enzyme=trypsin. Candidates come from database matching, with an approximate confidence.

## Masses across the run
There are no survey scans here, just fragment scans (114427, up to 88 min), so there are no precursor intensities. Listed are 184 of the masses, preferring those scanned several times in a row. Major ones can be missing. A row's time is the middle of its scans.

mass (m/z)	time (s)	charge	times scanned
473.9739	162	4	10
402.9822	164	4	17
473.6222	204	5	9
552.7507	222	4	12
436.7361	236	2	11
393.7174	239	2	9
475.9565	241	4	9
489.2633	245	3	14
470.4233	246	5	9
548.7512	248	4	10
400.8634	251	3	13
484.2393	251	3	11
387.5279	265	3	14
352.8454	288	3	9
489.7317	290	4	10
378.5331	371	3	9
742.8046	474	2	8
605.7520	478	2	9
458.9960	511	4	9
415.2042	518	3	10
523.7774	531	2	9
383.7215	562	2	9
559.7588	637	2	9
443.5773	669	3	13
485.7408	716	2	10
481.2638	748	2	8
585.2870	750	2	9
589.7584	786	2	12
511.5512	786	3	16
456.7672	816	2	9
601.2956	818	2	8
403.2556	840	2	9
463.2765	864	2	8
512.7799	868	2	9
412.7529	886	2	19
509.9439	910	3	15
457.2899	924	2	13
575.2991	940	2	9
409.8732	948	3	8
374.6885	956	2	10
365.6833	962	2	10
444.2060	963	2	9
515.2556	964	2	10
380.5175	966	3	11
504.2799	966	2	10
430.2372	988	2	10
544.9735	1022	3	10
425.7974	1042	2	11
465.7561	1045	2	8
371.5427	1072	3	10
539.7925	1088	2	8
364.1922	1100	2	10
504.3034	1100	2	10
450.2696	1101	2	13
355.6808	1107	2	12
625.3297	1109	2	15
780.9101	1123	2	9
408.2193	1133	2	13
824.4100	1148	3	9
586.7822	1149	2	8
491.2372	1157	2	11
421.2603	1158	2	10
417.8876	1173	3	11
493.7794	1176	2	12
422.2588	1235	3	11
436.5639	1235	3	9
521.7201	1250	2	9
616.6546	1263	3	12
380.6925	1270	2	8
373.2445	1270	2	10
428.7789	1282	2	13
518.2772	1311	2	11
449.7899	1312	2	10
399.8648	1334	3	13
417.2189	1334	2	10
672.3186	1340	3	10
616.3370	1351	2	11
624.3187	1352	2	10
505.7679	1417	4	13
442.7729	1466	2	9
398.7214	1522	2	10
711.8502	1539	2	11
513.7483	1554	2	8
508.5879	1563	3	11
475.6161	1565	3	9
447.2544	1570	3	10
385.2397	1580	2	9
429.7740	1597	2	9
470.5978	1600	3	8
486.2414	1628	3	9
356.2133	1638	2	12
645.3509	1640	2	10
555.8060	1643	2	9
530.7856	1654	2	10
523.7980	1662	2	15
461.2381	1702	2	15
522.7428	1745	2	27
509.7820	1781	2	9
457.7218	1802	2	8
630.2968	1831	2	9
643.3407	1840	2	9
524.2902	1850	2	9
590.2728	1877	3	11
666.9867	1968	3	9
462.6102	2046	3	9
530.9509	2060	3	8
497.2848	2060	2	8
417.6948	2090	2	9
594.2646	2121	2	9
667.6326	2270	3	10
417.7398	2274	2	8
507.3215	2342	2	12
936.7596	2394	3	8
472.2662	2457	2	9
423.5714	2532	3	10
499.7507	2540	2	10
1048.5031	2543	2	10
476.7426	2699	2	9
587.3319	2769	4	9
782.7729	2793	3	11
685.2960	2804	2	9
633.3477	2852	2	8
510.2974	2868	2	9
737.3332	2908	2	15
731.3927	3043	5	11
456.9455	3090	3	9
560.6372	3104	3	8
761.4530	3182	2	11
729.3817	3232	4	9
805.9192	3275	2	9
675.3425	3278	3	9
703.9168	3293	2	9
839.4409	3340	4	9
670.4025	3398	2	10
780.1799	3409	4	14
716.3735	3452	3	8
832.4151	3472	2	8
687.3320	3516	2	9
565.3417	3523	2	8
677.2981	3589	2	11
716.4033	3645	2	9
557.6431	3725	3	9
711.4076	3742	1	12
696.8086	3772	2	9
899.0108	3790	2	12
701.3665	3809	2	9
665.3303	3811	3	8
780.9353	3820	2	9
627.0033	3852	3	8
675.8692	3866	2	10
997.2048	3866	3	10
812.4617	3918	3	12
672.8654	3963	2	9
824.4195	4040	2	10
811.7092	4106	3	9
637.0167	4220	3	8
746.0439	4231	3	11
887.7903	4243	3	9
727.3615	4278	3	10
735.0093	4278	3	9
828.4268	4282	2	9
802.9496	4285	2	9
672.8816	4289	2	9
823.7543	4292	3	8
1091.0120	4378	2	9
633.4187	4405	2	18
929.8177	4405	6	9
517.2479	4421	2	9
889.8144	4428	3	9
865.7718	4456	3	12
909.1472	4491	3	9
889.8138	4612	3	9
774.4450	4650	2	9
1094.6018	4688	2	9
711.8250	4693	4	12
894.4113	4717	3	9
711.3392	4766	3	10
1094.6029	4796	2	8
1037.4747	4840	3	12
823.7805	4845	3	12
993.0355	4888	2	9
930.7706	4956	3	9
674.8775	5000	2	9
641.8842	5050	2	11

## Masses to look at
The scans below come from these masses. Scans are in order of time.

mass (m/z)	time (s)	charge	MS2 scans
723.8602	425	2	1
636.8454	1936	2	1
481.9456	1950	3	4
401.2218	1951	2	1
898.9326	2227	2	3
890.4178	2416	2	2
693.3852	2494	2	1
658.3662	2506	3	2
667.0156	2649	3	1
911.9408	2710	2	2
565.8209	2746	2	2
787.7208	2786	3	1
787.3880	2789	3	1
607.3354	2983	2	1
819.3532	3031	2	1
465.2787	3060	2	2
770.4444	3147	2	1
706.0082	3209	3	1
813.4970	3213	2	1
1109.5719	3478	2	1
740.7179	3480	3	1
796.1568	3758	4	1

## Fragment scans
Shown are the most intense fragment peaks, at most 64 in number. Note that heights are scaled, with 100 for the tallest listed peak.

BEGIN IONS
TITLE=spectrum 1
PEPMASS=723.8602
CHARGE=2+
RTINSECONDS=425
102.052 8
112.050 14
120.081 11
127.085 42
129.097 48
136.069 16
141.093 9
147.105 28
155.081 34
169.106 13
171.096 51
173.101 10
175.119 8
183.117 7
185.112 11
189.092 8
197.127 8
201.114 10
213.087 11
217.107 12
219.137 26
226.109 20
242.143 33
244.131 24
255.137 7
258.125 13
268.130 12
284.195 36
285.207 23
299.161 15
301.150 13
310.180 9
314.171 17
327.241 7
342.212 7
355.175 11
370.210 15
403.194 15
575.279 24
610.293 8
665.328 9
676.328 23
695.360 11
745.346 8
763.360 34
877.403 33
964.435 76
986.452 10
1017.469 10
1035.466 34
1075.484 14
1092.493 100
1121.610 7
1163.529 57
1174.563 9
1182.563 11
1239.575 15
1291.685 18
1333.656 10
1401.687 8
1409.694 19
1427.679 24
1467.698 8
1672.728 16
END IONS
ID: IGLAGASNSTGDQQK
Estimated confidence: 0.99
Lower-ranked matches: none
Marked peaks: b3 284.195 | y5 575.279 | y6 676.328 | y7-H2O 745.346 | y7 763.360 | y8 877.403 | y9 964.435 | y10-H2O 1017.469 | y10 1035.466 | y11 1092.493 | y12 1163.529

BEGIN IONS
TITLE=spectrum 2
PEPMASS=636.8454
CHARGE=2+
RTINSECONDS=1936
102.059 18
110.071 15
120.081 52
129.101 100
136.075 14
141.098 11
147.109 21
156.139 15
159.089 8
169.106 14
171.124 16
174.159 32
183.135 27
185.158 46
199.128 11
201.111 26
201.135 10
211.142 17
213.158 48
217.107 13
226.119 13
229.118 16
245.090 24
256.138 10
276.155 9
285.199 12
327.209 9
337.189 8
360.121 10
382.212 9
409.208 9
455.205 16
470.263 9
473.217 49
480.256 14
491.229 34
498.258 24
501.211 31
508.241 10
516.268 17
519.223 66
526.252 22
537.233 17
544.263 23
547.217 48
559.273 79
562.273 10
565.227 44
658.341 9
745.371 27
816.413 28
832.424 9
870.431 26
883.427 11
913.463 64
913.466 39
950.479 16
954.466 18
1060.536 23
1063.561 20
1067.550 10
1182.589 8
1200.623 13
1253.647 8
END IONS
ID: VLFPASVPADEK
Estimated confidence: 0.99
Lower-ranked matches: none
Marked peaks: F immonium 120.081 | y1-H2O 129.101 | b2 213.158 | y2 276.155 | y5 559.273 | y6 658.341 | y7 745.371 | y8 816.413 | y9 913.463 | y10 1060.536

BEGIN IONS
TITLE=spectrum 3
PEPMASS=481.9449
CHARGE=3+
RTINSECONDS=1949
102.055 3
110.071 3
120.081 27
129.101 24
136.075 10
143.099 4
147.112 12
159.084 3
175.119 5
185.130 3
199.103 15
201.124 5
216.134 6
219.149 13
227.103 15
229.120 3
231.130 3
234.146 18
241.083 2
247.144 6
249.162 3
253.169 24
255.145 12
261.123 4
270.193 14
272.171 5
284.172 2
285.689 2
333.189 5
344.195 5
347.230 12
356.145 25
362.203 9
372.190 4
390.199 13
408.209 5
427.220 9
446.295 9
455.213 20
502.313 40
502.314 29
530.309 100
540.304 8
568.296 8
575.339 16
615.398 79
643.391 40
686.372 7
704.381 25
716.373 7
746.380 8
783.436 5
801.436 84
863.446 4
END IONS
ID: LRPYIPEEVLSK
Estimated confidence: 0.99
Lower-ranked matches: none
Marked peaks: E immonium 102.055 | y1-H2O 129.101 | Y immonium 136.075 | y1 147.112 | b3-H2O^2+ 175.119 | internal LS 201.124 | y2-H2O 216.134 | internal PE 227.103 | internal EV 229.120 | y2 234.146 | b2-NH3 253.169 | internal PY 261.123 | b2 270.193 | y3 347.230 | internal PEE 356.145 | y4 446.295 | internal PEEV 455.213 | a4 502.313 | b4 530.309 | b9-H2O^2+ 540.304 | internal PEEVL 568.296 | y5 575.339 | a5 615.398 | b5 643.391 | y6-H2O 686.372 | y6 704.381 | y7 801.436

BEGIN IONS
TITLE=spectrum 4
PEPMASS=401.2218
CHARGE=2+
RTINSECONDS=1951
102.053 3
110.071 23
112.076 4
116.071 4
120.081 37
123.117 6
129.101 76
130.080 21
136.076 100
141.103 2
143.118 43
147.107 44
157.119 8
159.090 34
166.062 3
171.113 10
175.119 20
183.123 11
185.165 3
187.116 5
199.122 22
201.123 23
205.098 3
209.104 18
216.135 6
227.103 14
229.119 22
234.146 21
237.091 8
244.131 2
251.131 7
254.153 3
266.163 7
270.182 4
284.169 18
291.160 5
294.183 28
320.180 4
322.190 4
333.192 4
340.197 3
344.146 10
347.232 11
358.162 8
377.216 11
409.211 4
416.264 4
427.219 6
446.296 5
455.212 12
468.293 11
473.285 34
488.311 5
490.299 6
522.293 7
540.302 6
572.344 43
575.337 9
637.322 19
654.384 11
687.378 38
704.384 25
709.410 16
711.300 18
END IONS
Compared with scan 3, this peptide measures about 642.38 Da lighter. The peaks in common include that scan's y2, y3, y4, y5 and y6.
ID: PEEVLSK
Estimated confidence: 0.80
Lower-ranked matches: none
Marked peaks: y1-H2O 129.101 | y2-H2O 216.135 | b2 227.103 | y2 234.146 | y3 347.232 | a4 427.219 | y4 446.296 | b4 455.212 | y5 575.337 | b6-H2O 637.322 | y6 704.384

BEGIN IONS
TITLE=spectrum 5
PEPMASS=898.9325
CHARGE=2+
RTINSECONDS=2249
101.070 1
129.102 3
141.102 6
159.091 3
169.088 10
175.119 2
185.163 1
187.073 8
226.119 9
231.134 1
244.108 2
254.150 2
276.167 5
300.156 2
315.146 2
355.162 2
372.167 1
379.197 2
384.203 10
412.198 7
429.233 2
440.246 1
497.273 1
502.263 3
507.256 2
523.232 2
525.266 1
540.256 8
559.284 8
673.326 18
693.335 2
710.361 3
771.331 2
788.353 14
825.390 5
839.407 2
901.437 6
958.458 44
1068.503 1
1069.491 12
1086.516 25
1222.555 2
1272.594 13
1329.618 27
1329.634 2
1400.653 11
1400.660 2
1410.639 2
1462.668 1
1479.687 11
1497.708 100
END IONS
ID: EGIPAGWQGLDNGPETR
Estimated confidence: 0.99
Lower-ranked matches: none
Marked peaks: Q immonium 101.070 | W immonium 159.091 | y1 175.119 | b2 187.073 | internal PAG 226.119 | internal GW 244.108 | y2 276.167 | b3 300.156 | internal WQ 315.146 | internal GWQ 372.167 | b4-H2O 379.197 | internal PAGW 412.198 | a6 497.273 | y4 502.263 | b6-H2O 507.256 | b6 525.266 | internal PAGWQ 540.256 | y5 559.284 | y6 673.326 | b7-H2O 693.335 | y7-NH3 771.331 | y7 788.353 | b8 839.407 | y8 901.437 | y9 958.458 | y10-H2O 1068.503 | y10-NH3 1069.491 | y10 1086.516 | y11 1272.594 | y12 1329.618 | y13 1400.653 | y14-H2O 1479.687 | y14 1497.708

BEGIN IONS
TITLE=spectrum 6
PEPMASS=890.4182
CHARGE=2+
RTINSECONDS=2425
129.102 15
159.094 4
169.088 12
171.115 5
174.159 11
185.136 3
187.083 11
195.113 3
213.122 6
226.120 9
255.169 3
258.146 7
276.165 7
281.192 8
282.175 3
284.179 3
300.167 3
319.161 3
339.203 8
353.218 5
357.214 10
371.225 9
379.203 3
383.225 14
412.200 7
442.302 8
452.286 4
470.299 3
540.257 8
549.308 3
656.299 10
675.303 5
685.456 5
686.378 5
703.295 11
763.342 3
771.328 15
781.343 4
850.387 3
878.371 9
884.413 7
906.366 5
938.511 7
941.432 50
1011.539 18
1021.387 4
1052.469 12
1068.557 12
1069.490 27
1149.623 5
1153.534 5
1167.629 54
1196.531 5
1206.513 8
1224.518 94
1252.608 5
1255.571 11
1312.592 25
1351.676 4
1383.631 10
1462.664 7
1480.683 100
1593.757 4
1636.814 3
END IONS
Relative to scan 5, the neutral mass is about 17.03 Da lighter. Shared peaks include that scan's y2. Moved by the same mass: that scan's y6 to 656.299, y7 to 771.328, y8 to 884.413, y9 to 941.432, y10 to 1069.490.
ID: EGIPAGWQGLDN(-17.03)GPETR
Estimated confidence: 0.70
Lower-ranked matches: none
Marked peaks: W immonium 159.094 | internal PAG 226.120 | y2 276.165 | internal GIPA 339.203 | internal PAGW 412.200 | internal PAGWQ 540.257 | y6 656.299 | y7 771.328 | y8 884.413 | y9 941.432 | y10-NH3 1052.469 | y10 1069.490 | y11 1255.571 | y12 1312.592 | y13 1383.631 | y14-H2O 1462.664 | y14 1480.683 | y15 1593.757

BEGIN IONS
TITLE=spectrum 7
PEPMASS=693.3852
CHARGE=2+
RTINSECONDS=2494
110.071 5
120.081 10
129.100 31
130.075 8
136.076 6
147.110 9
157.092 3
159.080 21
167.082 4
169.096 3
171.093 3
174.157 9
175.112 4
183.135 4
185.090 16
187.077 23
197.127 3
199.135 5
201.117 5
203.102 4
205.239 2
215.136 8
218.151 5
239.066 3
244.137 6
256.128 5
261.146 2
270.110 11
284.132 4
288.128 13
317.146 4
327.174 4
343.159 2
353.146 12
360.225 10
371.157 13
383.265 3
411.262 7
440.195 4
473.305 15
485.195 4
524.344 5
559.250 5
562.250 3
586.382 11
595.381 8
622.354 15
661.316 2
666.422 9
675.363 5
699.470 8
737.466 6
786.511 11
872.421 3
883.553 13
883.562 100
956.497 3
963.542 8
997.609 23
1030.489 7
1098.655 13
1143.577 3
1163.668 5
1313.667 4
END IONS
ID: DATTNPSLILAAAK
Estimated confidence: 0.99
Lower-ranked matches: none
Marked peaks: y1 147.110 | y2 218.151 | b3-H2O 270.110 | internal TTN 317.146 | y4 360.225 | b4-H2O 371.157 | internal PSLI 411.262 | y5 473.305 | b5-H2O 485.195 | internal PSLIL 524.344 | internal PSLILA 595.381 | y7 699.470 | y8 786.511 | y9 883.562 | y10 997.609 | y11 1098.655

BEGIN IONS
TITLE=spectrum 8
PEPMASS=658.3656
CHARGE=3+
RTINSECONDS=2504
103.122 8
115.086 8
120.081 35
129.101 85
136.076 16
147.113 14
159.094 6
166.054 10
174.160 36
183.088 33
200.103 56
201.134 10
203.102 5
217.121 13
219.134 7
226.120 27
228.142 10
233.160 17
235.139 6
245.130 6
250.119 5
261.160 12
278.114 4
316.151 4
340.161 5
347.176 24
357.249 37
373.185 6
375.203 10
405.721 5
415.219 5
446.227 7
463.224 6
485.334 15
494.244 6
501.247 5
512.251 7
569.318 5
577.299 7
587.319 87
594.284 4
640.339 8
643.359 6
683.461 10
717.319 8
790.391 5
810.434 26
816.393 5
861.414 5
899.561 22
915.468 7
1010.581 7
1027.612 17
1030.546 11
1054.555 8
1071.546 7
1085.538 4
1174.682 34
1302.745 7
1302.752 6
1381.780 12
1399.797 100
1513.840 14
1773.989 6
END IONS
ID: AQFLNPQFQTDVVKPLK
Estimated confidence: 0.99
Lower-ranked matches: none
Marked peaks: F immonium 120.081 | y1-H2O 129.101 | y1 147.113 | b2 200.103 | internal TDV 316.151 | internal NPQ 340.161 | b3 347.176 | y3 357.249 | internal PQF 373.185 | internal FLN 375.203 | internal TDVV 415.219 | internal PQFQ 501.247 | y11-NH3^2+ 643.359 | internal PQFQTD 717.319 | y8 899.561 | y9-NH3 1010.581 | y9 1027.612 | y10 1174.682 | y11 1302.745 | y12-H2O 1381.780 | y12 1399.797 | y13 1513.840 | y15 1773.989

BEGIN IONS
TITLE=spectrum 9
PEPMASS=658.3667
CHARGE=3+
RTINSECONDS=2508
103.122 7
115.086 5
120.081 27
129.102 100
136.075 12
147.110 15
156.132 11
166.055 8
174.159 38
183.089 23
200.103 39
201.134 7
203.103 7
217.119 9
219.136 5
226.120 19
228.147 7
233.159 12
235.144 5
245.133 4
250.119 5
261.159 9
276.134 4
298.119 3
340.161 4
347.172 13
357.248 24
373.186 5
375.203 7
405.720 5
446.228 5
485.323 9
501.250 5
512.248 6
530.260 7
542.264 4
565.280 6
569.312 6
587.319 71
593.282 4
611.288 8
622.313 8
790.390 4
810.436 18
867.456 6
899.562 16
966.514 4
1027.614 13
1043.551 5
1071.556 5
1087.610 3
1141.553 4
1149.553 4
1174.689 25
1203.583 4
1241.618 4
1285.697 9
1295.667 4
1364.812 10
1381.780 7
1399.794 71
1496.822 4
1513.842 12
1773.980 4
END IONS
The same precursor as scan 8 and at about the same time. Recurring here: scan 8's b3, y3, y8, y9, y10, y12, y13 and y15.
ID: AQFLNPQFQTDVVKPLK
Estimated confidence: 0.99
Lower-ranked matches: none
Marked peaks: F immonium 120.081 | y1-H2O 129.102 | b2 200.103 | internal NPQ 340.161 | b3 347.172 | y3 357.248 | internal PQF 373.186 | internal FLN 375.203 | internal PQFQ 501.250 | y8 899.562 | y9 1027.614 | y10 1174.689 | y12-H2O 1381.780 | y12 1399.794 | y13-NH3 1496.822 | y13 1513.842 | y15 1773.980

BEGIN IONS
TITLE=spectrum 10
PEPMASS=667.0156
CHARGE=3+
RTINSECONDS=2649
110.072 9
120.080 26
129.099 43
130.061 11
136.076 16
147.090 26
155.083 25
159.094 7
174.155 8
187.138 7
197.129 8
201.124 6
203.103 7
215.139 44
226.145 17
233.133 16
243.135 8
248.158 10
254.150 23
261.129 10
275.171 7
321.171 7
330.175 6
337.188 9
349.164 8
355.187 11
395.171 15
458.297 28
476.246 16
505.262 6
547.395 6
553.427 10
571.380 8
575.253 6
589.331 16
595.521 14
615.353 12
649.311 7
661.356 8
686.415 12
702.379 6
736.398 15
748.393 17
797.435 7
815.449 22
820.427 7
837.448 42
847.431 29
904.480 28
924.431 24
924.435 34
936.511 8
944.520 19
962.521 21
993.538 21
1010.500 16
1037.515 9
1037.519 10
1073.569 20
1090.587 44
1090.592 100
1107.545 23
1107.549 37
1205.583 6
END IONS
ID: ITHAHSYNLFEDLPLTK
Estimated confidence: 0.99
Lower-ranked matches: none
Marked peaks: H immonium 110.072 | F immonium 120.080 | Y immonium 136.076 | b2-H2O 197.129 | b2 215.139 | y2 248.158 | y4 458.297 | y5 571.380 | y7-H2O 797.435 | y7 815.449 | b8 924.431 | y8 962.521 | b9 1037.515
Probably mixed in: ELPGVTFLSNKQ [z=2] - b2 243.135 | y2 275.171 | y4 476.246 | y5 589.331 | y6 736.398 | y7 837.448 | y8 936.511 | y9 993.538 | y10 1090.587

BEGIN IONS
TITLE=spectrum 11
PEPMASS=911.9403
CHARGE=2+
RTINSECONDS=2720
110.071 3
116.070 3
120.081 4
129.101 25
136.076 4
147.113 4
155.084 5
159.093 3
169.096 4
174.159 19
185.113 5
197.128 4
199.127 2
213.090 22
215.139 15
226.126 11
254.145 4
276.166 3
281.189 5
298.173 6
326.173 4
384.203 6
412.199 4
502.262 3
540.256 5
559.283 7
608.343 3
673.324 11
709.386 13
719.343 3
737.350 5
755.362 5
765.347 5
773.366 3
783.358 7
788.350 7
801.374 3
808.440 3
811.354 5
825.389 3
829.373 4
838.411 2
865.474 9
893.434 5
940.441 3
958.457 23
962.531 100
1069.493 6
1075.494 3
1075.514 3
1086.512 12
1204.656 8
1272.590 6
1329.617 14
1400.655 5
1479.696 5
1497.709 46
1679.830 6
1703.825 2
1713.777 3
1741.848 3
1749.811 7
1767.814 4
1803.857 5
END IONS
Relative to scan 5, the neutral mass is about 26.02 Da heavier. Recurring here: scan 5's y6, y7, y9, y10, y11, y12, y13 and y14. Moved by the same mass: scan 5's b2 to 213.090, b3 to 326.173.
ID: (+26.02)-EGIPAGWQGLDNGPETR
Estimated confidence: 0.90
Lower-ranked matches: none
Marked peaks: W immonium 159.093 | b2 213.090 | y2 276.166 | a3 298.173 | b3 326.173 | internal PAGW 412.199 | y4 502.262 | internal PAGWQ 540.256 | y5 559.283 | y6 673.324 | b7-H2O 719.343 | y7 788.350 | y9-H2O 940.441 | y9 958.457 | y10-NH3 1069.493 | y10 1086.512 | y11 1272.590 | y12 1329.617 | y13 1400.655 | y14-H2O 1479.696 | y14 1497.709

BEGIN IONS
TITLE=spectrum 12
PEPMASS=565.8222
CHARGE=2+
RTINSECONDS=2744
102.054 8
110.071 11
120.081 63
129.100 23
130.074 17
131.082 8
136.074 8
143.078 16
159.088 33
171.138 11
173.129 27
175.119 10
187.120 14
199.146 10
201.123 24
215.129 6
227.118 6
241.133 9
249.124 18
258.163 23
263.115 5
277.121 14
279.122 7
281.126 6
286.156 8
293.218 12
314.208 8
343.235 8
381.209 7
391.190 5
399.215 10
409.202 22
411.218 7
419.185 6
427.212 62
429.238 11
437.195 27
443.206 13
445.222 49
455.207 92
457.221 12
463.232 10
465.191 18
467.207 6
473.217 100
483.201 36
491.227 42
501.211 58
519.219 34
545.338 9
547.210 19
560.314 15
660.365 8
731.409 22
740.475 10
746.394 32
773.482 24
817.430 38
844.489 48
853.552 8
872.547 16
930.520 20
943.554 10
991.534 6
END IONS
ID: WVLADVTVAR selected as M+1
Estimated confidence: 0.90
Lower-ranked matches: none
Marked peaks: y1 175.119 | a2 258.163 | b2 286.156 | y4-NH3 429.238 | y5 545.338 | y6 660.365 | y7 731.409 | y8 844.489 | y9 943.554

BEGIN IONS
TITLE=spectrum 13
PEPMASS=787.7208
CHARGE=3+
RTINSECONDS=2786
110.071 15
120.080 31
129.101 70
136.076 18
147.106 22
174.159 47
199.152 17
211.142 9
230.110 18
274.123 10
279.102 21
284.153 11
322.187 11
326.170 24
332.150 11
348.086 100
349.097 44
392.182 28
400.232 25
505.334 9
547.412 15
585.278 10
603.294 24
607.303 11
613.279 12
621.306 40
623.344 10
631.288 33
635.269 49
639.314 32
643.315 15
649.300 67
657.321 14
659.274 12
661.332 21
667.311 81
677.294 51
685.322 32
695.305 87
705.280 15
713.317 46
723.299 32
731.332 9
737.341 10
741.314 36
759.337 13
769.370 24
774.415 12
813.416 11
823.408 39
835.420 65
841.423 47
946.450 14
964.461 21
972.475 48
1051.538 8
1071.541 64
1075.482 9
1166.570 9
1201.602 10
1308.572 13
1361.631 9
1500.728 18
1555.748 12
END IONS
ID: LAHVADSFPLDTQEPDFESIK selected as M+2
Estimated confidence: 0.90
Lower-ranked matches: none
Marked peaks: H immonium 110.071 | F immonium 120.080 | y1-H2O 129.101 | b3 322.187 | y5 623.344 | b8-H2O 823.408 | y7 835.420 | b8 841.423 | y8-H2O 946.450 | y8 964.461 | b10 1051.538 | y9-NH3 1075.482 | b11 1166.570 | y11 1308.572 | y13-H2O 1500.728

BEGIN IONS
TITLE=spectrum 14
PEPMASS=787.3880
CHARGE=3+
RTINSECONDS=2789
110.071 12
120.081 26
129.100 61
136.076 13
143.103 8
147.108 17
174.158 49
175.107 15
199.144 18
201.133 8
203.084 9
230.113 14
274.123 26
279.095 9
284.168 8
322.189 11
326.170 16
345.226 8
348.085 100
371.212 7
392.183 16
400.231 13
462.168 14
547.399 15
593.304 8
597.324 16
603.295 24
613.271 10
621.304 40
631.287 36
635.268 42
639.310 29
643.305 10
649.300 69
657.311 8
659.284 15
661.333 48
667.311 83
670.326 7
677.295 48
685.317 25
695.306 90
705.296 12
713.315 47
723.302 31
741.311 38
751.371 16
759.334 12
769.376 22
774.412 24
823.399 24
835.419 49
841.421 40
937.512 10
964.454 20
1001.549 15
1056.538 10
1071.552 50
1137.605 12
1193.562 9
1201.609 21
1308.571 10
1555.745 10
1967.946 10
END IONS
ID: LAHVADSFPLDTQEPDFESIK selected as M+1
Estimated confidence: 0.90
Lower-ranked matches: none
Marked peaks: H immonium 110.071 | F immonium 120.081 | y1-H2O 129.100 | b3 322.189 | y13-NH3^2+ 751.371 | b8-H2O 823.399 | y7 835.419 | b8 841.421 | y8 964.454 | y10 1193.562 | y11 1308.571

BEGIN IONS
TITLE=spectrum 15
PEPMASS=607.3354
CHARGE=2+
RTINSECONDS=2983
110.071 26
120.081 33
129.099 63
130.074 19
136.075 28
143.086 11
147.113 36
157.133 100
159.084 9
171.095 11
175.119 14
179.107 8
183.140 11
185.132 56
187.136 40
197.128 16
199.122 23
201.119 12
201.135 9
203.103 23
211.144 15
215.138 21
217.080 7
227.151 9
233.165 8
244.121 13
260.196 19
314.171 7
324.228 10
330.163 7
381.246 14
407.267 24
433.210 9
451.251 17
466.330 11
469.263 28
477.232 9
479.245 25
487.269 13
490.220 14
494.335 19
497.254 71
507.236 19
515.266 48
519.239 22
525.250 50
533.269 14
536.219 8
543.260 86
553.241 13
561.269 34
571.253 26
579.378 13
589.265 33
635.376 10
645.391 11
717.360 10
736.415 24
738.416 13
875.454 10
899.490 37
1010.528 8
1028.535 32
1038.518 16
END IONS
ID: ALEYTDIFIK selected as M+1
Estimated confidence: 0.90
Lower-ranked matches: none
Marked peaks: F immonium 120.081 | Y immonium 136.075 | y1 147.113 | a2 157.133 | b2 185.132 | y2 260.196 | b3 314.171 | internal TDI 330.163 | y3 407.267 | b4 477.232 | y5 635.376 | y6 736.415 | y7 899.490 | y8-H2O 1010.528 | y8 1028.535

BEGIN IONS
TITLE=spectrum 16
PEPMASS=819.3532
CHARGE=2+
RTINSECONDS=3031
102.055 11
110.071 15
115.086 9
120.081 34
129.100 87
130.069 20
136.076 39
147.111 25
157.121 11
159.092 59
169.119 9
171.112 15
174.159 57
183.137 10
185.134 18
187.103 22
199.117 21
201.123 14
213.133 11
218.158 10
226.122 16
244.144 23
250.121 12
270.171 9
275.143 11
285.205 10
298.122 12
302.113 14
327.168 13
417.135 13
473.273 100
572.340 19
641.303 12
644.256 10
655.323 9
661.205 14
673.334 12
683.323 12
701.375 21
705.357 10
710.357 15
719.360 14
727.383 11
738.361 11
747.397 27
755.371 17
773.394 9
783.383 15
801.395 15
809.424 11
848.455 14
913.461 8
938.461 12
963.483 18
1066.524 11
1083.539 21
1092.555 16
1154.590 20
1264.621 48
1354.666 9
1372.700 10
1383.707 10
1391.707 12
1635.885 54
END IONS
ID: (+42.01)-SWDDEDFEVPSAAK
Estimated confidence: 0.90
Lower-ranked matches: none
Marked peaks: a1 102.055 | F immonium 120.081 | y1 147.111 | W immonium 159.092 | y2-NH3 201.123 | b2-H2O 298.122 | internal PSAA 327.168 | y5 473.273 | y6 572.340 | y7 701.375 | y8 848.455 | y9 963.483

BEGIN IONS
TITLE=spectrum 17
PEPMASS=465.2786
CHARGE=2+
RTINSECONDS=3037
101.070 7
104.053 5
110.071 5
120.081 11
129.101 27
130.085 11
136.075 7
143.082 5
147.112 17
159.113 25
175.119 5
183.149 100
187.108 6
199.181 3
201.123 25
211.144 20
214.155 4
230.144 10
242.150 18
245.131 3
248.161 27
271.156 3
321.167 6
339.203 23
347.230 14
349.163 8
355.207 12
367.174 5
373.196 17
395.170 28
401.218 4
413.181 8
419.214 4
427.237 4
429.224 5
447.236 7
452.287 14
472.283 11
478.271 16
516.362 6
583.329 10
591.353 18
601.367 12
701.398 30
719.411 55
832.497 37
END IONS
ID: PIQLMVTK
Estimated confidence: 0.99
Lower-ranked matches: none
Marked peaks: Q immonium 101.070 | M immonium 104.053 | y1-H2O 129.101 | y1-NH3 130.085 | y1 147.112 | a2 183.149 | internal VT 201.123 | b2 211.144 | internal IQ-CO 214.155 | internal IQ 242.150 | internal LM 245.131 | y2 248.161 | b3 339.203 | y3 347.230 | b4 452.287 | y4 478.271 | b5 583.329 | y5 591.353 | y6-H2O 701.398 | y6 719.411 | y7 832.497

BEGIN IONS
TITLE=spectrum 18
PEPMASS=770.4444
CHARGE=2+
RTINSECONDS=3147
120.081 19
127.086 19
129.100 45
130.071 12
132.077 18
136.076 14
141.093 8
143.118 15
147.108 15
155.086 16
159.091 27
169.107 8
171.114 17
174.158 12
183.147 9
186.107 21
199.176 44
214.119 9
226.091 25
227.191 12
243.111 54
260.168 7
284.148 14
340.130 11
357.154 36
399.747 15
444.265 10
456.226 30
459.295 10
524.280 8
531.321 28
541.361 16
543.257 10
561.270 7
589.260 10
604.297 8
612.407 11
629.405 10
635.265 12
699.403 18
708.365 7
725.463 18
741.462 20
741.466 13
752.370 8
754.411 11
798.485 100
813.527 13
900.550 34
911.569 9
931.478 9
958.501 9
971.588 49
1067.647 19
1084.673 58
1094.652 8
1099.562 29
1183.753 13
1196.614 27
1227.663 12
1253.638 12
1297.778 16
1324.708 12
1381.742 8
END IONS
ID: NQNVLASLAVANVVK
Estimated confidence: 0.99
Lower-ranked matches: none
Marked peaks: b2 243.111 | b3-NH3 340.130 | b3 357.154 | b4 456.226 | y4 459.295 | y6 629.405 | y8 813.527 | y9 900.550 | y10 971.588 | y11-NH3 1067.647 | y11 1084.673 | y12 1183.753 | y13 1297.778

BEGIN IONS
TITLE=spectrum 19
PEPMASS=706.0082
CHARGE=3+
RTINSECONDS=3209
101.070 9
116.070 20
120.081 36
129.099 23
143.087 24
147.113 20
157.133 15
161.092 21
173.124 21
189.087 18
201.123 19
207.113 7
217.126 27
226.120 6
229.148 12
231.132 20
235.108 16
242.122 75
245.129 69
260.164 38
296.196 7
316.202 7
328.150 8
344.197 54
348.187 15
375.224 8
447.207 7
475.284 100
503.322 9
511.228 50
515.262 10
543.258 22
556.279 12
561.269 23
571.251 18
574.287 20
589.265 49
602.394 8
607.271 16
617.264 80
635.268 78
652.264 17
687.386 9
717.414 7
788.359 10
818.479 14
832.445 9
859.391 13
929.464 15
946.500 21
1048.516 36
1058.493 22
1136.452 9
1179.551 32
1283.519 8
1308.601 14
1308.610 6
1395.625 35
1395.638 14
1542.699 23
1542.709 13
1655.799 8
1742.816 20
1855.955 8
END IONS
ID: STAISLFSEMTDDDVKDIK selected as M+1
Estimated confidence: 0.99
Lower-ranked matches: none
Marked peaks: F immonium 120.081 | y1 147.113 | a2 161.092 | b2 189.087 | y3 375.224 | y4 503.322 | y6 717.414 | y7 832.445 | y8-H2O 929.464 | y9 1048.516 | y10 1179.551 | y11 1308.601 | y12 1395.625 | y13 1542.699 | y15 1742.816

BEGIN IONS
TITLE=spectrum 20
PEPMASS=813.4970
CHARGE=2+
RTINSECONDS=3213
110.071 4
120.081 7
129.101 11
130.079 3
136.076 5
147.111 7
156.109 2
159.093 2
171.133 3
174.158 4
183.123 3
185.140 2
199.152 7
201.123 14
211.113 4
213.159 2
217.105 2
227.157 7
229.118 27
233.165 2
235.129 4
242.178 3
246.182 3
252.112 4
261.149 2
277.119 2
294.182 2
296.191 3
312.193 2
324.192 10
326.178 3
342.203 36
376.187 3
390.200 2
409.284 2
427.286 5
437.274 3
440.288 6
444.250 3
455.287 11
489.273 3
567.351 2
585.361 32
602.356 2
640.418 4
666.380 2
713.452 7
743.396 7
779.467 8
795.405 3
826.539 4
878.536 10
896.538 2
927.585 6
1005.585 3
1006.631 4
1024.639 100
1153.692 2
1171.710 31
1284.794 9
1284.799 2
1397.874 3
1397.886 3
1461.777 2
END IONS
ID: EVLLFPTLKPEIVK
Estimated confidence: 0.99
Lower-ranked matches: none
Marked peaks: F immonium 120.081 | y1-H2O 129.101 | y1 147.111 | a2 201.123 | internal VL 213.159 | b2 229.118 | y2 246.182 | internal PTL-H2O 294.182 | internal PTL 312.193 | b3-H2O 324.192 | b3 342.203 | b4-H2O 437.274 | internal PTLK 440.288 | b4 455.287 | y5-H2O 567.351 | y5 585.361 | b5 602.356 | internal PTLKPE 666.380 | y6 713.452 | y7 826.539 | y8 927.585 | y9-H2O 1006.631 | y9 1024.639 | y10-H2O 1153.692 | y10 1171.710 | y11 1284.794 | y12 1397.874

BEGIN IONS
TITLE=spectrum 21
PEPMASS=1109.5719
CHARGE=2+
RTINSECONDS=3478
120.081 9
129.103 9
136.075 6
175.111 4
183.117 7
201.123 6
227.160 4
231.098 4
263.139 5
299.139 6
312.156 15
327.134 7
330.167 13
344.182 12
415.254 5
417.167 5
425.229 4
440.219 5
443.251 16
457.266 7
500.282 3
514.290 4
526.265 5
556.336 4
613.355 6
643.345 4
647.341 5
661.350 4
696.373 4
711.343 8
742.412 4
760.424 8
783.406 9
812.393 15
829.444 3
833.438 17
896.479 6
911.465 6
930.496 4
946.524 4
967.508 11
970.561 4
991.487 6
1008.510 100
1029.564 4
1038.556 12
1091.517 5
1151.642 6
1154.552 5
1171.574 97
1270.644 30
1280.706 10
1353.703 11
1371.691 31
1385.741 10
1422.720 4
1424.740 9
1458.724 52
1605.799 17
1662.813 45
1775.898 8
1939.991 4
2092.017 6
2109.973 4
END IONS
ID: VTELLGFSTVYPVTGQTYSR
Estimated confidence: 0.99
Lower-ranked matches: none
Marked peaks: F immonium 120.081 | Y immonium 136.075 | b2 201.123 | internal TE 231.098 | internal VY 263.139 | b3-H2O 312.156 | b3 330.167 | internal TEL 344.182 | a4 415.254 | b4 443.251 | internal TELL 457.266 | y4 526.265 | b5 556.336 | b6 613.355 | y6 711.343 | b7-H2O 742.412 | b7 760.424 | y7 812.393 | b8-H2O 829.444 | y8 911.465 | b9-H2O 930.496 | y9-NH3 991.487 | y9 1008.510 | b10-H2O 1029.564 | y10-NH3 1154.552 | y10 1171.574 | y11 1270.644 | y12 1371.691 | y13 1458.724 | y14 1605.799 | y15 1662.813 | y16 1775.898

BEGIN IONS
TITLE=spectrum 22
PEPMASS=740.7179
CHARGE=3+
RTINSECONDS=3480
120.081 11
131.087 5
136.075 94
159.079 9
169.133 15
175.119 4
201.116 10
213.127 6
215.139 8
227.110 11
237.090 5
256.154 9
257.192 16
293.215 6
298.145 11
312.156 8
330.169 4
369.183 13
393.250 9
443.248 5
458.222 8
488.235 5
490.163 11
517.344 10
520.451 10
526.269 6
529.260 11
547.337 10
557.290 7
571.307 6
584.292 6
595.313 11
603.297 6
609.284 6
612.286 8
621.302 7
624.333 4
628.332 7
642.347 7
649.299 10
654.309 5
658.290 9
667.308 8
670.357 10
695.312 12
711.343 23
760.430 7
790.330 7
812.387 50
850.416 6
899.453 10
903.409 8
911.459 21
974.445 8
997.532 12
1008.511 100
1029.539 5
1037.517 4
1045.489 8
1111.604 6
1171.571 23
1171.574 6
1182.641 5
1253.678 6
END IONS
ID: VTELLGFSTVYPVTGQTYSR selected as M+2
Estimated confidence: 0.99
Lower-ranked matches: none
Marked peaks: F immonium 120.081 | Y immonium 136.075 | y1 175.119 | b3-H2O 312.156 | b3 330.169 | b4 443.248 | y4 526.269 | y5 654.309 | y6 711.343 | b7 760.430 | y7 812.387 | y8 911.459 | y9 1008.511 | y10 1171.574

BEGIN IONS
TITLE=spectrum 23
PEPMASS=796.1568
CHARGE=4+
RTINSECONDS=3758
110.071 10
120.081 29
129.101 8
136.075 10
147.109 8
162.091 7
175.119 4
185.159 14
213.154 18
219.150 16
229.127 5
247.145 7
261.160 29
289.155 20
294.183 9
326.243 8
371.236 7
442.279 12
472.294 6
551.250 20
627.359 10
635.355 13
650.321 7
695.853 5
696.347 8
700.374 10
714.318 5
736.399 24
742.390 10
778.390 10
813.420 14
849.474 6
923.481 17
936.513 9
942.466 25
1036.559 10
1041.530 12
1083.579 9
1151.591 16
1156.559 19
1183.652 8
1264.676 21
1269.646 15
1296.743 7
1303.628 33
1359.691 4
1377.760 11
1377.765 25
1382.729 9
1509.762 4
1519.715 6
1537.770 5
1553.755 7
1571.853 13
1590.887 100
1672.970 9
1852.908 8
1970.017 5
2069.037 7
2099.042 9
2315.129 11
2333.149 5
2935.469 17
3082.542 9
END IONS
ID: VFNQVEIRPEMVGHYLGEFSITYTPVR
Estimated confidence: 0.99
Lower-ranked matches: none
Marked peaks: H immonium 110.071 | F immonium 120.081 | Y immonium 136.075 | y1 175.119 | a2 219.150 | b2 247.145 | y3 371.236 | y4 472.294 | y5 635.355 | y6 736.399 | b20^3+ 778.390 | b7-NH3 813.420 | y7 849.474 | y8 936.513 | b18-NH3^2+ 1041.530 | b9 1083.579 | y11 1269.646 | y12 1382.729 | b17 1970.017 | b18 2099.042 | b20-H2O 2315.129 | b20 2333.149 | y25 2935.469 | y26 3082.542

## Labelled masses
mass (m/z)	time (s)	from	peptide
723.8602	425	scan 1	IGLAGASNSTGDQQK
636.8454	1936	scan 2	VLFPASVPADEK
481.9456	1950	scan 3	LRPYIPEEVLSK
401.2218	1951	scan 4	PEEVLSK (uncertain)
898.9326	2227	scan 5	EGIPAGWQGLDNGPETR
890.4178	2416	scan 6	EGIPAGWQGLDN(-17.03)GPETR (uncertain)
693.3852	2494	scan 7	DATTNPSLILAAAK
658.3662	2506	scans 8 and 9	AQFLNPQFQTDVVKPLK
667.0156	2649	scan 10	ITHAHSYNLFEDLPLTK
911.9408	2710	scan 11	(+26.02)-EGIPAGWQGLDNGPETR
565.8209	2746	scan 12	WVLADVTVAR selected as M+1
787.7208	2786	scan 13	LAHVADSFPLDTQEPDFESIK selected as M+2
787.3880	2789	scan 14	LAHVADSFPLDTQEPDFESIK selected as M+1
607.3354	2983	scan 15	ALEYTDIFIK selected as M+1
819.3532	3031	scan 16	(+42.01)-SWDDEDFEVPSAAK
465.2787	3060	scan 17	PIQLMVTK
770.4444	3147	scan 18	NQNVLASLAVANVVK
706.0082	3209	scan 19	STAISLFSEMTDDDVKDIK selected as M+1
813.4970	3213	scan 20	EVLLFPTLKPEIVK
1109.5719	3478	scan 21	VTELLGFSTVYPVTGQTYSR
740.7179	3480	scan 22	VTELLGFSTVYPVTGQTYSR selected as M+2
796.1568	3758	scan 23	VFNQVEIRPEMVGHYLGEFSITYTPVR